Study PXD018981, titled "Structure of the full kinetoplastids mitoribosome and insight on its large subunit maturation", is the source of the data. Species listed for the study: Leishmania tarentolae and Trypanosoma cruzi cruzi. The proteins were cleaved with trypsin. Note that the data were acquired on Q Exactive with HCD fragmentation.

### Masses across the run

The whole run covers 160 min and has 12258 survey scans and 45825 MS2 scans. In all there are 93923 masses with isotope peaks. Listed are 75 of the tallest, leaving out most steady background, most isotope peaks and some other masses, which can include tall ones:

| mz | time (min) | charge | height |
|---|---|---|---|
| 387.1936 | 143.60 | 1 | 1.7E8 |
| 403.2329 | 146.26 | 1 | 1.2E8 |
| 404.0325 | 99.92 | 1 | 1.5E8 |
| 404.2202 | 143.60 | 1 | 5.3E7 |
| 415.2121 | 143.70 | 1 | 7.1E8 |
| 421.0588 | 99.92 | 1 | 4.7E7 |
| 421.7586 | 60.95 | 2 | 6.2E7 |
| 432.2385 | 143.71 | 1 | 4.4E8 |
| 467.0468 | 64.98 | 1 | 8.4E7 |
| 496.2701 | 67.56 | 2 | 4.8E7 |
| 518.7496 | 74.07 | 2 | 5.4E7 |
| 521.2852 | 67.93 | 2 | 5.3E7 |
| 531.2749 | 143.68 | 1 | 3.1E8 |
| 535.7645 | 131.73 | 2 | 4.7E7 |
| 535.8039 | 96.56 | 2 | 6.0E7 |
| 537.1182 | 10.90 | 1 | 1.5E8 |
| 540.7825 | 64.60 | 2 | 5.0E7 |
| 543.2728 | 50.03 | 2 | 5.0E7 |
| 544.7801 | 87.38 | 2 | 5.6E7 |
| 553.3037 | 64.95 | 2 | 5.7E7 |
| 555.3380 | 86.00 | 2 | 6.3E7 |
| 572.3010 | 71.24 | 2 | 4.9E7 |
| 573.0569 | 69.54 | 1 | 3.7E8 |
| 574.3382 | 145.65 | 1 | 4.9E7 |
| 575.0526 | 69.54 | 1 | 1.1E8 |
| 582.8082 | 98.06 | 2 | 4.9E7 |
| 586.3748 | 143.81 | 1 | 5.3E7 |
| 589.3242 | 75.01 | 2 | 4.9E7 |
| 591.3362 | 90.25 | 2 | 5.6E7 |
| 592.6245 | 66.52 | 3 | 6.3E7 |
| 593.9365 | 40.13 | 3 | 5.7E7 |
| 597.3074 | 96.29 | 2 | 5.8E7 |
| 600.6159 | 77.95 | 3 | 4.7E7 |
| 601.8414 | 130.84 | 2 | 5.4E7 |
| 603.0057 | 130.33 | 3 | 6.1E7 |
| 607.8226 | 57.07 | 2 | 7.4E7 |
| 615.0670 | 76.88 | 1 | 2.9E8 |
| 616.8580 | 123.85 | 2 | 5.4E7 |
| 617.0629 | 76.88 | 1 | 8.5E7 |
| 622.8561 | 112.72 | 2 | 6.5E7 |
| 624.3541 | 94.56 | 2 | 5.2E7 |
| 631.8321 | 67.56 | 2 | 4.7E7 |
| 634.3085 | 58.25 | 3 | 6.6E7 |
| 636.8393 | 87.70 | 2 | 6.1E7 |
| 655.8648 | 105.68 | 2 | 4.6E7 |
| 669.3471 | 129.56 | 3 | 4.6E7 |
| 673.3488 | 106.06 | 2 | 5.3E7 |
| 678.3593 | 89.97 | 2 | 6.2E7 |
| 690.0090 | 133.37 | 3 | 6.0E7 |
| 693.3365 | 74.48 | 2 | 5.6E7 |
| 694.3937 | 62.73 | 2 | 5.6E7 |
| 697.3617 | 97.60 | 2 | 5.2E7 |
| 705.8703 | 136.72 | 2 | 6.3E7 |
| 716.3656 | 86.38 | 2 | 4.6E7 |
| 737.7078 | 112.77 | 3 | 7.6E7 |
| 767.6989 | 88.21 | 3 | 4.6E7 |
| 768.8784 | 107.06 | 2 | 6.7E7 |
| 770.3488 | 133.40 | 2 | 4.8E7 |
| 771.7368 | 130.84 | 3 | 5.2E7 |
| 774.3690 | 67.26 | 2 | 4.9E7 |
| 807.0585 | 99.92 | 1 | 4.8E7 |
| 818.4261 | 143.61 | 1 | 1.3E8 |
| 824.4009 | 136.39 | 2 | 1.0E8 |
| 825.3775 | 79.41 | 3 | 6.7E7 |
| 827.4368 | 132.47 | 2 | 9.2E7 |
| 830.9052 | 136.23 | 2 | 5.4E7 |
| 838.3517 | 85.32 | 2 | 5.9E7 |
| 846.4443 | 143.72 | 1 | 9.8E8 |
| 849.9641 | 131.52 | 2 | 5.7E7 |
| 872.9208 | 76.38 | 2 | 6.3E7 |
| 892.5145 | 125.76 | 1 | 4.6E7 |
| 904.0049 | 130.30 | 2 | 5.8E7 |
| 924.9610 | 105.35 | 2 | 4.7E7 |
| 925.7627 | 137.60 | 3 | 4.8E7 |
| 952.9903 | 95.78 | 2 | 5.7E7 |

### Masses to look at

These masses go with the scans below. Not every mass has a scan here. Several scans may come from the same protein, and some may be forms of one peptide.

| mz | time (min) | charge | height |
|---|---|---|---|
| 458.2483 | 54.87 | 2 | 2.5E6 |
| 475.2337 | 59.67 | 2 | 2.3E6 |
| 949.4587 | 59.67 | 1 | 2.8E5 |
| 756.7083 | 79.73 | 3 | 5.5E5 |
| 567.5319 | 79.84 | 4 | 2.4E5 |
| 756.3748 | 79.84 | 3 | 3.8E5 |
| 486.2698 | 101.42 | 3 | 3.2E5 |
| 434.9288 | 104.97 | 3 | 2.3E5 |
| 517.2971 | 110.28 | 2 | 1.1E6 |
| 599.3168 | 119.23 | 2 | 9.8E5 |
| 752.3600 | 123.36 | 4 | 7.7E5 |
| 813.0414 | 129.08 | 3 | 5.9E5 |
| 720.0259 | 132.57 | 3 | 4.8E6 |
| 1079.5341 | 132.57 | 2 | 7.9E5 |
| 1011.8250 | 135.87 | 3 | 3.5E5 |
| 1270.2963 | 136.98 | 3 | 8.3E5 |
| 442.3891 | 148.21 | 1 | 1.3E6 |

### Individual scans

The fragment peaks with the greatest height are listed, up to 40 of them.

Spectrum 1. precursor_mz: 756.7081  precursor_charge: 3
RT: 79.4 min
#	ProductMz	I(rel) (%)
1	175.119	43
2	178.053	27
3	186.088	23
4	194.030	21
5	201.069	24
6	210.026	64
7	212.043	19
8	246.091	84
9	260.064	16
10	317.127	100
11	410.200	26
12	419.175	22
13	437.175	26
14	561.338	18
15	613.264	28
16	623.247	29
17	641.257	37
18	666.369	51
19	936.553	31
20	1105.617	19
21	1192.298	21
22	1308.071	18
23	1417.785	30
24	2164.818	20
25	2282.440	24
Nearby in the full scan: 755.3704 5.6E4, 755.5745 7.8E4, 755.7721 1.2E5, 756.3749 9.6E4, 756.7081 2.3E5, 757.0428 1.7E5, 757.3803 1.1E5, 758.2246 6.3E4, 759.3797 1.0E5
Annotation: {"175.119": "y1+", "666.369": "y5+", "1105.617": "y9+", "246.091": "b2+", "317.127": "b3+", "410.200": "internal PPQS"}
Proposed peptide: MNAFTGMPPQSPTQIPHKER as its M+1 isotope [90%]

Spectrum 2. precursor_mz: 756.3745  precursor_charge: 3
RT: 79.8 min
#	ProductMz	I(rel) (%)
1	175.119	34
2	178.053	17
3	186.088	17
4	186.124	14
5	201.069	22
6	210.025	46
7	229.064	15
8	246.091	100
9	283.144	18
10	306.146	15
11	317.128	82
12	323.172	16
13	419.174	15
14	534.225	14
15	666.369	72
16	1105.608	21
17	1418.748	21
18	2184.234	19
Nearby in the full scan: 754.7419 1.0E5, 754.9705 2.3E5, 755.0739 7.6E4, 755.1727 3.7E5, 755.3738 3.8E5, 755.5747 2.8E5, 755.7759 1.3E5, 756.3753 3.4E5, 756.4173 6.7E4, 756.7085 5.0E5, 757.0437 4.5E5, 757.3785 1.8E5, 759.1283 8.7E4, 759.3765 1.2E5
Annotation: {"175.119": "y1+", "666.369": "y5+", "1105.608": "y9+", "246.091": "b2+", "317.128": "b3+", "229.064": "b2-NH3+", "186.088": "internal NA", "306.146": "internal FTG", "323.172": "internal PPQ"}
Proposed peptide: MNAFTGMPPQSPTQIPHKER [90%]

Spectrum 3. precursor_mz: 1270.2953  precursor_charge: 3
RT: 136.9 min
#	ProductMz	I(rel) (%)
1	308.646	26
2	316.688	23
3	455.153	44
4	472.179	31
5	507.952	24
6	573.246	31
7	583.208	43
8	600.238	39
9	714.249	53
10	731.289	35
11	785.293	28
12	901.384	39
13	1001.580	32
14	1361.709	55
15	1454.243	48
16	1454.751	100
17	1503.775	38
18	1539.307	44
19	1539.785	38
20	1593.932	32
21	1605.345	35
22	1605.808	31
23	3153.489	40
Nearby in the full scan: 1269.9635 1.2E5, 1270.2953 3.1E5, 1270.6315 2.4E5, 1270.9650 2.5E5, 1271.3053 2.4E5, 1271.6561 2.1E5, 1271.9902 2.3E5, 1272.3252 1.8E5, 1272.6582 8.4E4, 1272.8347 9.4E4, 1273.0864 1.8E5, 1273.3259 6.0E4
Annotation: {"1361.709": "y24++", "1454.243": "y26++", "1503.775": "y27++", "1539.307": "y28++", "472.179": "b6+", "600.238": "b7+", "731.289": "b8+", "901.384": "b10+", "455.153": "b6-NH3+", "583.208": "b7-NH3+", "714.249": "b8-NH3+", "785.293": "b9-NH3+", "1454.751": "y26++ 13C"}
Proposed peptide: NDGGGAQMAVGQAMSTSEDGVALEPLLLERYPLYVR as its M+1 isotope [60%]

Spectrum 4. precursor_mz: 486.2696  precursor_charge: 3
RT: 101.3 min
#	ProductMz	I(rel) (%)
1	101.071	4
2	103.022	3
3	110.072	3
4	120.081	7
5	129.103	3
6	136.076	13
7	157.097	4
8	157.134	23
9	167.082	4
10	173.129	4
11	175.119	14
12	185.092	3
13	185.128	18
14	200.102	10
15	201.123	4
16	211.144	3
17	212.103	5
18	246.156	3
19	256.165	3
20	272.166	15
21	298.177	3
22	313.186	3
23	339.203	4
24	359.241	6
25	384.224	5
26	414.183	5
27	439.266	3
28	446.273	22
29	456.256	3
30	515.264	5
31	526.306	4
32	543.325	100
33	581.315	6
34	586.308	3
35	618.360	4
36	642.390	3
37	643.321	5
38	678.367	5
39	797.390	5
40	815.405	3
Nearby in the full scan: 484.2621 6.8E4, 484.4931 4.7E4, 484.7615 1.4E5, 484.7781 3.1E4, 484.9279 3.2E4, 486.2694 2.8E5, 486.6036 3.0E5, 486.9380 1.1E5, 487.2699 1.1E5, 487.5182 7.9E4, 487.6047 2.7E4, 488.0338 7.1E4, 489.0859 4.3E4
Annotation: {"175.119": "y1+", "246.156": "y2+", "359.241": "y3+", "446.273": "y4+", "543.325": "y5+", "272.166": "y5++", "642.390": "y6+", "185.128": "b2+", "256.165": "b3+", "384.224": "b4+", "515.264": "b5+", "643.321": "b7+", "815.405": "b9+", "313.186": "y6-NH3++", "797.390": "b9-H2O+", "157.134": "a2+", "157.097": "internal PS-CO", "167.082": "internal PS-H2O", "173.129": "internal TV-CO", "185.092": "internal PS", "200.102": "internal AQ", "201.123": "internal TV", "298.177": "internal TVP", "101.071": "Imm-Q"}
Proposed peptide: ALAQMAGATVPSLAR [99%]

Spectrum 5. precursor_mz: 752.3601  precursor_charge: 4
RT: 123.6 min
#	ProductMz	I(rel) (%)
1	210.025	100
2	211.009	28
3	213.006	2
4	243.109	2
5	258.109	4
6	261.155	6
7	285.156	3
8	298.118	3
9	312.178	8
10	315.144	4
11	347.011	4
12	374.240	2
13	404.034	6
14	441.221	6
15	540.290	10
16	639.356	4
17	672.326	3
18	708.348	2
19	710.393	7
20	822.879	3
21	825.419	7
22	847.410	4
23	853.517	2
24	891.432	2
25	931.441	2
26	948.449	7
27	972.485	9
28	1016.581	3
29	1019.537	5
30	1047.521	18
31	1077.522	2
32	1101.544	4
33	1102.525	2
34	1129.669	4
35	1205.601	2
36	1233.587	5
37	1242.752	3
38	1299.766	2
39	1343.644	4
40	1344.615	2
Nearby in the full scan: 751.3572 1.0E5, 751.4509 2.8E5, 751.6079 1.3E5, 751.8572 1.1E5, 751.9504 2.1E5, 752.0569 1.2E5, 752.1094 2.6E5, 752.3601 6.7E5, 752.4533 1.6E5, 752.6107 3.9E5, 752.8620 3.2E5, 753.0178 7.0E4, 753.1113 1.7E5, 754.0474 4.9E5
Annotation: {"312.178": "y2+", "441.221": "y3+", "540.290": "y4+", "639.356": "y5+", "710.393": "y6+", "825.419": "y7+", "972.485": "y8+", "1101.544": "y9+", "1343.644": "y12+", "672.326": "y12++", "822.879": "y15++", "285.156": "b3+", "847.410": "b8+", "948.449": "b9+", "1047.521": "b10+", "1233.587": "b11+", "931.441": "b9-NH3+", "1344.615": "b12-NH3+", "1205.601": "a11+", "243.109": "internal GGQ"}
Proposed peptide: GVQAGRYDTVWQETAGGQEFDAVVEHR as its M+1 isotope [99%]

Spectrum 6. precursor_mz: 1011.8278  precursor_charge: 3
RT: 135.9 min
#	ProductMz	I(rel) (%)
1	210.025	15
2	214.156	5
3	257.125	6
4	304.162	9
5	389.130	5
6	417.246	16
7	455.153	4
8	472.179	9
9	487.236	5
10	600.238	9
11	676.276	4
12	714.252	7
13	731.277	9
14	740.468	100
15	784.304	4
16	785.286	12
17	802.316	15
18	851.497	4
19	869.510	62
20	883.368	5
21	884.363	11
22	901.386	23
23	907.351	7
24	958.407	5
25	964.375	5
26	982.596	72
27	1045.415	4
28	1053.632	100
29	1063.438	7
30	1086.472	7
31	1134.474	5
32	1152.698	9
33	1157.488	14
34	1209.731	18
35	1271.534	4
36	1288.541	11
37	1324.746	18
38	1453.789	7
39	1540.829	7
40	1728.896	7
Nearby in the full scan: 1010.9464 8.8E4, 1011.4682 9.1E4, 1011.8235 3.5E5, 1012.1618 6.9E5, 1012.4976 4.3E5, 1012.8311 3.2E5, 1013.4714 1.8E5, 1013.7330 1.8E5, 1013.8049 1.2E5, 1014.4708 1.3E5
Annotation: {"304.162": "y2+", "417.246": "y3+", "740.468": "y6+", "869.510": "y7+", "982.596": "y8+", "1053.632": "y9+", "1152.698": "y10+", "1209.731": "y11+", "1324.746": "y12+", "1453.789": "y13+", "1540.829": "y14+", "1728.896": "y16+", "472.179": "b6+", "600.238": "b7+", "731.277": "b8+", "802.316": "b9+", "901.386": "b10+", "958.407": "b11+", "1086.472": "b12+", "851.497": "y7-H2O+", "455.153": "b6-NH3+", "714.252": "b8-NH3+", "784.304": "b9-H2O+", "785.286": "b9-NH3+", "883.368": "b10-H2O+", "884.363": "b10-NH3+", "257.125": "internal GAQ", "389.130": "internal SEDG"}
Proposed peptide: NDGGGAQMAVGQAM(ox)STSEDGVALEPLLLER as its M+1 isotope [90%]

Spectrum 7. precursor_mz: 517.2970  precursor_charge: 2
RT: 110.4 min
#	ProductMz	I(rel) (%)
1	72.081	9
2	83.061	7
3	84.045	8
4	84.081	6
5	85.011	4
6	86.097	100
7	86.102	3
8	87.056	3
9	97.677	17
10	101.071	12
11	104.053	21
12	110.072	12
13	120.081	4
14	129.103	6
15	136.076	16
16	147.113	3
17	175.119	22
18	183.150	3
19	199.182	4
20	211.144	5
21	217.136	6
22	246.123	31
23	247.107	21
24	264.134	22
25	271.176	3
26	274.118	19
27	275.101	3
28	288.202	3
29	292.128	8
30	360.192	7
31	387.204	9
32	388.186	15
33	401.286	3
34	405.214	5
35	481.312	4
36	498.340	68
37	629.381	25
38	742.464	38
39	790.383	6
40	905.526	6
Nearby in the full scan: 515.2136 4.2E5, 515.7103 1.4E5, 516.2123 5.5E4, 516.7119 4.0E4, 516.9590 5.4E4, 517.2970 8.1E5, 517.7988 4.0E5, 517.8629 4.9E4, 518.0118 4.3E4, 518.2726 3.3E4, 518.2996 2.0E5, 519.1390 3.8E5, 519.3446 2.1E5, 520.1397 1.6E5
Annotation: {"175.119": "y1+", "288.202": "y2+", "401.286": "y3+", "498.340": "y4+", "629.381": "y5+", "742.464": "y6+", "905.526": "y7+", "292.128": "b2+", "405.214": "b3+", "271.176": "y2-NH3+", "481.312": "y4-NH3+", "274.118": "b2-H2O+", "275.101": "b2-NH3+", "387.204": "b3-H2O+", "388.186": "b3-NH3+", "101.071": "a1+", "264.134": "a2+", "183.150": "internal PL-CO", "211.144": "internal PL", "84.045": "Imm-Q-NH3", "86.097": "Imm-L/I", "104.053": "Imm-M", "136.076": "Imm-Y"}
Proposed peptide: QYLMPLIR [99%]

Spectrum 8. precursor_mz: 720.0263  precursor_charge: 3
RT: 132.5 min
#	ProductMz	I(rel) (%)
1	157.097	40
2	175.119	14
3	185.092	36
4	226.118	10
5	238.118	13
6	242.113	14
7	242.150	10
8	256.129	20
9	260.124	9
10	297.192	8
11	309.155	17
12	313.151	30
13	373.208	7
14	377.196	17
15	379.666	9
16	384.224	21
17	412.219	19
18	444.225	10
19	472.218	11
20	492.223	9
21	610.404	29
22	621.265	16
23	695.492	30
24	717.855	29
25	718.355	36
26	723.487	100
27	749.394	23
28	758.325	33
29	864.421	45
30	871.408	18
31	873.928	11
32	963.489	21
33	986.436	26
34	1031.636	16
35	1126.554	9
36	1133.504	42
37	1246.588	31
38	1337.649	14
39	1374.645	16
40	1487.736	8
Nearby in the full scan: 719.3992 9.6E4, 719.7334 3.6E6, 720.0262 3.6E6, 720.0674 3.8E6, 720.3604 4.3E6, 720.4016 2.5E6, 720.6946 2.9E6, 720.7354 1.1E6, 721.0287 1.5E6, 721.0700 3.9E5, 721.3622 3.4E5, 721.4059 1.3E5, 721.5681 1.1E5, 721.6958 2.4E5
Annotation: {"175.119": "y1+", "377.196": "y3+", "492.223": "y4+", "621.265": "y5+", "758.325": "y6+", "379.666": "y6++", "871.408": "y7+", "986.436": "y8+", "1133.504": "y9+", "1246.588": "y10+", "1374.645": "y11+", "1487.736": "y12+", "873.928": "y15++", "185.092": "b2+", "256.129": "b3+", "313.151": "b4+", "412.219": "b5+", "238.118": "b3-H2O+", "157.097": "a2+", "384.224": "a5+", "226.118": "internal PAG", "242.113": "internal STA-H2O", "242.150": "internal LQ", "260.124": "internal STA", "373.208": "internal STAL"}
Proposed peptide: SPAGVSTALQLFDIHEDAMR [99%]
Another precursor seems to contribute: IRNLLLPPNYVDSSTLWR, charge 3, m/z 719.73; its peaks: b5+ 610.404, b6+ 723.487, y6+ 749.394, y7+ 864.421, y8+ 963.489, b9+ 1031.636, y9+ 1126.554, y11+ 1337.649

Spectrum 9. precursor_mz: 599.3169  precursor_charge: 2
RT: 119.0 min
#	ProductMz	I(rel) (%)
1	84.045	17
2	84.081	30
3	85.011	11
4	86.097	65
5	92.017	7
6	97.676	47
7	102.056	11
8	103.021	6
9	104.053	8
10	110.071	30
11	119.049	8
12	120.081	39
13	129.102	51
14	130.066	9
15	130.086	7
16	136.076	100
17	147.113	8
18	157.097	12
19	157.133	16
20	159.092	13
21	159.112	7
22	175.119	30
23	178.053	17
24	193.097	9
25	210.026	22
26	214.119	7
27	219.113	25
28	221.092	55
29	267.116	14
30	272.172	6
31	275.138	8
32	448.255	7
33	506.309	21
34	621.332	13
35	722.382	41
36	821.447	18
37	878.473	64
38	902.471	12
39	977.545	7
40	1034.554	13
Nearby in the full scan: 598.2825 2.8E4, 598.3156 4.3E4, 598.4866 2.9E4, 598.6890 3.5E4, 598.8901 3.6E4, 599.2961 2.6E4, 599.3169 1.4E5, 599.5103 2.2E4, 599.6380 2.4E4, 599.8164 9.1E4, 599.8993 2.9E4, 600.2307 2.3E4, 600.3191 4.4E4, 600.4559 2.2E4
Annotation: {"175.119": "y1+", "506.309": "y4+", "621.332": "y5+", "722.382": "y6+", "821.447": "y7+", "878.473": "y8+", "977.545": "y9+", "1034.554": "y10+", "221.092": "b2+", "193.097": "a2+", "129.102": "internal GV-CO", "157.097": "internal GV", "214.119": "internal GVG", "219.113": "internal FA", "86.097": "Imm-L/I", "120.081": "Imm-F", "136.076": "Imm-Y"}
Proposed peptide: YGVGVTDLFAR [99%]

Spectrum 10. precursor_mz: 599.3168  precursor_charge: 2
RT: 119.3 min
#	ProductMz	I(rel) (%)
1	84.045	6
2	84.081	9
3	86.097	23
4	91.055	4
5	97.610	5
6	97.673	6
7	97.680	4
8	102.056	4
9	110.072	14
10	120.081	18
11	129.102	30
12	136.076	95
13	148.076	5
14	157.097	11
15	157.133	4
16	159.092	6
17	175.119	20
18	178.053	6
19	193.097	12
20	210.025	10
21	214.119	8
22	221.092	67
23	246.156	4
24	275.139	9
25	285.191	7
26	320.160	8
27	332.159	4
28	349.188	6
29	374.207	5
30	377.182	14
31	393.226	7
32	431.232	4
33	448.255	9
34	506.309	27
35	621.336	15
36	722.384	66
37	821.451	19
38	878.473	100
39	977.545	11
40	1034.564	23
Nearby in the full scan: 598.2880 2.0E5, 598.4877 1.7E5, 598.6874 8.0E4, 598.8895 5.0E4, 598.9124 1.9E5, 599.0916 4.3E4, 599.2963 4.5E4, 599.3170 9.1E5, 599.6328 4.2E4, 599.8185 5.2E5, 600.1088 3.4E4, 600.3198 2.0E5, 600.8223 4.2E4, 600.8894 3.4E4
Same precursor as scan 9 and at about the same time. Recurring here: that scan's y1+, y4+, y5+, y6+, y7+, y8+, y9+ and y10+.
Annotation: {"175.119": "y1+", "246.156": "y2+", "393.226": "y3+", "506.309": "y4+", "621.336": "y5+", "722.384": "y6+", "821.451": "y7+", "878.473": "y8+", "977.545": "y9+", "1034.564": "y10+", "221.092": "b2+", "320.160": "b3+", "377.182": "b4+", "193.097": "a2+", "349.188": "a4+", "129.102": "internal GV-CO", "157.097": "internal GV", "214.119": "internal GVG", "86.097": "Imm-L/I", "120.081": "Imm-F", "136.076": "Imm-Y"}
Proposed peptide: YGVGVTDLFAR [99%]

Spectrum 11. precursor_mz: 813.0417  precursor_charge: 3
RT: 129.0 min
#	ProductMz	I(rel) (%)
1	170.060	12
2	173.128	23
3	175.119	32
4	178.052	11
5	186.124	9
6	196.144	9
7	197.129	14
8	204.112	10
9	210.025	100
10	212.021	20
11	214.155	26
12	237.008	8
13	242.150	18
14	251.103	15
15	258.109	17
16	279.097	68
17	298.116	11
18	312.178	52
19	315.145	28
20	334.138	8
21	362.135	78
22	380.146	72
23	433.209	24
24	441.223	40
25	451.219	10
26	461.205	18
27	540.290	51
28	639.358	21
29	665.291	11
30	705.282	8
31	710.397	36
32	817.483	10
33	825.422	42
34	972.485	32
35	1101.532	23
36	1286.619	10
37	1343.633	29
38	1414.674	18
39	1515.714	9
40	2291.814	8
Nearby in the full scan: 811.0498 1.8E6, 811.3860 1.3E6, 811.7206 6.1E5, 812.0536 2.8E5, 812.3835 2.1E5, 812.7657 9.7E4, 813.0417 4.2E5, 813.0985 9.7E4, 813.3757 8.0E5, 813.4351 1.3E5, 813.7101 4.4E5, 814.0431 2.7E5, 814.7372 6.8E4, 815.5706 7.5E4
Annotation: {"175.119": "y1+", "312.178": "y2+", "441.223": "y3+", "540.290": "y4+", "639.358": "y5+", "710.397": "y6+", "825.422": "y7+", "972.485": "y8+", "1101.532": "y9+", "1286.619": "y11+", "1343.633": "y12+", "1414.674": "y13+", "1515.714": "y14+", "279.097": "b2+", "380.146": "b3+", "665.291": "b5+", "362.135": "b3-H2O+", "461.205": "b4-H2O+", "251.103": "a2+", "258.109": "internal QE", "315.145": "internal WQ", "334.138": "internal FDA", "433.209": "internal FDAV"}
Proposed peptide: YDTVWQETAGGQEFDAVVEHR [99%]

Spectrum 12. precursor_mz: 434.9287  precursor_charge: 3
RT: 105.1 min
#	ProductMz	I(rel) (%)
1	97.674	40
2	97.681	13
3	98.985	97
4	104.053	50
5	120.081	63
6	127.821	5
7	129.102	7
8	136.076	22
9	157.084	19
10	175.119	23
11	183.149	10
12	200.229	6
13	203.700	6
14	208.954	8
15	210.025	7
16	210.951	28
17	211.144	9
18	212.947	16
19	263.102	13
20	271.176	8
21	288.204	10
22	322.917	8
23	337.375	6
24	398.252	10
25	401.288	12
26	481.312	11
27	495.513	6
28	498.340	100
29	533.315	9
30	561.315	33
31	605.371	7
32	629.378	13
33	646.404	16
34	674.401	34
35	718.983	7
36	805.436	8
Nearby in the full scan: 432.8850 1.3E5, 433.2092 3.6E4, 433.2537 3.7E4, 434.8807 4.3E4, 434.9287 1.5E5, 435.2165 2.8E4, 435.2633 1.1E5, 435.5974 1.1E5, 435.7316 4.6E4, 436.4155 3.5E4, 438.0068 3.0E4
Against scan 7, this peptide measures about 269.18 Da heavier. Shared peaks include that scan's y1+, y2+, y3+, y4+ and y5+. Moved by the same mass: that scan's b2+ to 561.315 (b4+ here), b3+ to 674.401 (b5+ here).
Annotation: {"175.119": "y1+", "288.204": "y2+", "401.288": "y3+", "498.340": "y4+", "629.378": "y5+", "398.252": "b3+", "561.315": "b4+", "674.401": "b5+", "805.436": "b6+", "271.176": "y2-NH3+", "481.312": "y4-NH3+", "646.404": "a5+", "183.149": "internal PL-CO", "211.144": "internal PL", "104.053": "Imm-M", "136.076": "Imm-Y"}
Proposed peptide: LRQYLMPLIR [99%]

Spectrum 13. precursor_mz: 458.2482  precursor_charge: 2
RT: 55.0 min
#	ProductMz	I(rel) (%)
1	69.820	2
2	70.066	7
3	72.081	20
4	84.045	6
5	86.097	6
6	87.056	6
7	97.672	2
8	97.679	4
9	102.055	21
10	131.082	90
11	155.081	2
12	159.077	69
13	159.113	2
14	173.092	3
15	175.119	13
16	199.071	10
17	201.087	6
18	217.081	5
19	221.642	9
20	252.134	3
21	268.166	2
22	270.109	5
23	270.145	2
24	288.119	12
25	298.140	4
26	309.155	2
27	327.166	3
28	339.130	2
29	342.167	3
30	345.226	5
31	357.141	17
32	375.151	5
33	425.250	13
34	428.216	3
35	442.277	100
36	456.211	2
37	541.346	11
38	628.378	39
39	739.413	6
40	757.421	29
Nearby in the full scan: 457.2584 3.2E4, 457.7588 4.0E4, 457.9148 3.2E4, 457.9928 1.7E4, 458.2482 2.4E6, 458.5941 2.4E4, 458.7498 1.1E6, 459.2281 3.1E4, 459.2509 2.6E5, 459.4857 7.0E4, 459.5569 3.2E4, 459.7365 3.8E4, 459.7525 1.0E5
Annotation: {"175.119": "y1+", "345.226": "y3+", "442.277": "y4+", "221.642": "y4++", "541.346": "y5+", "628.378": "y6+", "757.421": "y7+", "159.077": "b2+", "288.119": "b3+", "375.151": "b4+", "425.250": "y4-NH3+", "739.413": "y7-H2O+", "270.109": "b3-H2O+", "357.141": "b4-H2O+", "456.211": "b5-H2O+", "131.082": "a2+", "155.081": "internal PG", "173.092": "internal AE-CO", "199.071": "internal ES-H2O", "201.087": "internal AE", "217.081": "internal ES", "268.166": "internal PGL", "70.066": "Imm-P", "72.081": "Imm-V", "84.045": "Imm-E-H2O", "86.097": "Imm-L/I", "102.055": "Imm-E"}
Proposed peptide: SAESVPGLR [99%]

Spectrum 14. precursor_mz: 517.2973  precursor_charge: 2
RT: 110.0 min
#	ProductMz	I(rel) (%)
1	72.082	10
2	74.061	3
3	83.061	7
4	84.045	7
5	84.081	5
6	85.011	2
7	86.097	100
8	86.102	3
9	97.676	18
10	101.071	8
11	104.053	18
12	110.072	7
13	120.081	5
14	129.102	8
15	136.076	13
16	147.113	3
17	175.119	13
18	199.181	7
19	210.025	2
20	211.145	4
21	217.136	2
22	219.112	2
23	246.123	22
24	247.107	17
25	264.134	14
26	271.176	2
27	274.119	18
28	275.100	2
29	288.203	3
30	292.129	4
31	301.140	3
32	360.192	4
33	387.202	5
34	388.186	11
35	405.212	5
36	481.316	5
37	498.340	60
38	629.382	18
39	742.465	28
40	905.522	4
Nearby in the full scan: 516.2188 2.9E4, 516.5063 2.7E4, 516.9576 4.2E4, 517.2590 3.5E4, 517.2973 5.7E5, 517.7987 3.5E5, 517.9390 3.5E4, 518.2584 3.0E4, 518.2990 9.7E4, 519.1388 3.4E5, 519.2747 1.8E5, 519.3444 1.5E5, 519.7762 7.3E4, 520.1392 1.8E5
Same precursor as scan 7 and at about the same time. Shared peaks include scan 7's b2+, b3+, y1+, y2+, y4+, y5+, y6+ and y7+.
Annotation: {"175.119": "y1+", "288.203": "y2+", "498.340": "y4+", "629.382": "y5+", "742.465": "y6+", "905.522": "y7+", "292.129": "b2+", "405.212": "b3+", "271.176": "y2-NH3+", "481.316": "y4-NH3+", "274.119": "b2-H2O+", "275.100": "b2-NH3+", "387.202": "b3-H2O+", "388.186": "b3-NH3+", "101.071": "a1+", "264.134": "a2+", "211.145": "internal PL", "84.045": "Imm-Q-NH3", "86.097": "Imm-L/I", "104.053": "Imm-M", "136.076": "Imm-Y"}
Proposed peptide: QYLMPLIR [99%]

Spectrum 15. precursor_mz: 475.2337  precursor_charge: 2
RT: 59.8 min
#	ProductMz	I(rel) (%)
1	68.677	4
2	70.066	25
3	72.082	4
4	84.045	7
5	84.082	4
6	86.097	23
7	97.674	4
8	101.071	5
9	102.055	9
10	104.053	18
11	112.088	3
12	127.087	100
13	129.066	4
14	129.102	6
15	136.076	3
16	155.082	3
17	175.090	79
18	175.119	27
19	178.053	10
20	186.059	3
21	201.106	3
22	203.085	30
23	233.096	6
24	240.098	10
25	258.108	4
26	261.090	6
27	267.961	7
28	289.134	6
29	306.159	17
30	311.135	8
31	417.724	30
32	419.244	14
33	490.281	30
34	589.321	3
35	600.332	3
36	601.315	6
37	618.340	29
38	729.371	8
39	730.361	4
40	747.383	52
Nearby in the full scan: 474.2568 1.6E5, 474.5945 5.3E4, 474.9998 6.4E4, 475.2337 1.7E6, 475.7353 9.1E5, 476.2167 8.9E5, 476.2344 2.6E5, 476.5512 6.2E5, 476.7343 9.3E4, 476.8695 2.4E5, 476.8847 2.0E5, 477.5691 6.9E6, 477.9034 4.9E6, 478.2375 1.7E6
Annotation: {"175.119": "y1+", "306.159": "y2+", "419.244": "y3+", "490.281": "y4+", "618.340": "y5+", "747.383": "y6+", "203.085": "b2+", "289.134": "y2-NH3+", "601.315": "y5-NH3+", "729.371": "y6-H2O+", "730.361": "y6-NH3+", "175.090": "a2+", "233.096": "internal ME-CO", "240.098": "internal EQ-H2O", "258.108": "internal EQ", "261.090": "internal ME", "84.045": "Imm-E-H2O", "86.097": "Imm-L/I", "101.071": "Imm-Q", "102.055": "Imm-E", "104.053": "Imm-M", "112.088": "Imm-R-NH3"}
Proposed peptide: AMEQALMR [99%]

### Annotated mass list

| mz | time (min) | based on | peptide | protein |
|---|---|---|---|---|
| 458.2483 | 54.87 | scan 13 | SAESVPGLR | Pentacotripeptide-repeat region of PRORP domain-containing protein (A0A640KFG6) |
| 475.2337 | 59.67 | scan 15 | AMEQALMR | Pentacotripeptide-repeat region of PRORP domain-containing protein (A0A640KFG6) |
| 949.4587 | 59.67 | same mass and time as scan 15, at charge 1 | AMEQALMR | Pentacotripeptide-repeat region of PRORP domain-containing protein (A0A640KFG6) |
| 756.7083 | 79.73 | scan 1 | MNAFTGMPPQSPTQIPHKER as its M+1 isotope | Pentacotripeptide-repeat region of PRORP domain-containing protein (A0A640KFG6) |
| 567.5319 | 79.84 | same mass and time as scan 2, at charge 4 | MNAFTGMPPQSPTQIPHKER | Pentacotripeptide-repeat region of PRORP domain-containing protein (A0A640KFG6) |
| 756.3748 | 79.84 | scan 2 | MNAFTGMPPQSPTQIPHKER | Pentacotripeptide-repeat region of PRORP domain-containing protein (A0A640KFG6) |
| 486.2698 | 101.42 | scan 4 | ALAQMAGATVPSLAR | Pentacotripeptide-repeat region of PRORP domain-containing protein (A0A640KFG6) |
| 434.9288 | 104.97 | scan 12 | LRQYLMPLIR | Pentacotripeptide-repeat region of PRORP domain-containing protein (A0A640KFG6) |
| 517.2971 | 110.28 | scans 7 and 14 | QYLMPLIR | Pentacotripeptide-repeat region of PRORP domain-containing protein (A0A640KFG6) |
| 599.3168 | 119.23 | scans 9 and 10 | YGVGVTDLFAR | Pentacotripeptide-repeat region of PRORP domain-containing protein (A0A640KFG6) |
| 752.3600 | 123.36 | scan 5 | GVQAGRYDTVWQETAGGQEFDAVVEHR as its M+1 isotope | Pentacotripeptide-repeat region of PRORP domain-containing protein (A0A640KFG6) |
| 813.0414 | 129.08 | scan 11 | YDTVWQETAGGQEFDAVVEHR | Pentacotripeptide-repeat region of PRORP domain-containing protein (A0A640KFG6) |
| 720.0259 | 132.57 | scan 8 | SPAGVSTALQLFDIHEDAMR | Pentacotripeptide-repeat region of PRORP domain-containing protein (A0A640KFG6) |
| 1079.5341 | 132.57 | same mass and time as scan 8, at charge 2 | SPAGVSTALQLFDIHEDAMR | Pentacotripeptide-repeat region of PRORP domain-containing protein (A0A640KFG6) |
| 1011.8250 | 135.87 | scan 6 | NDGGGAQMAVGQAM(ox)STSEDGVALEPLLLER as its M+1 isotope | Pentacotripeptide-repeat region of PRORP domain-containing protein (A0A640KFG6) |
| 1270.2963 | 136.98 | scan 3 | NDGGGAQMAVGQAMSTSEDGVALEPLLLERYPLYVR as its M+1 isotope (uncertain) | Pentacotripeptide-repeat region of PRORP domain-containing protein (A0A640KFG6), if the peptide is right |
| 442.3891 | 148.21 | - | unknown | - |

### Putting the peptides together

- Scans 1, 2, 4, 5, 6, 7, 8, 9, 10, 11, 12, 13, 14 and 15: 11 peptides of Pentacotripeptide-repeat region of PRORP domain-containing protein (LtaPh_1809200, A0A640KFG6). These scans cover residues 586-650, 657-664, 675-684, 690-709, 762-788, 821-831 and 894-902 of its 1092 residues. Scan 3 may belong here too.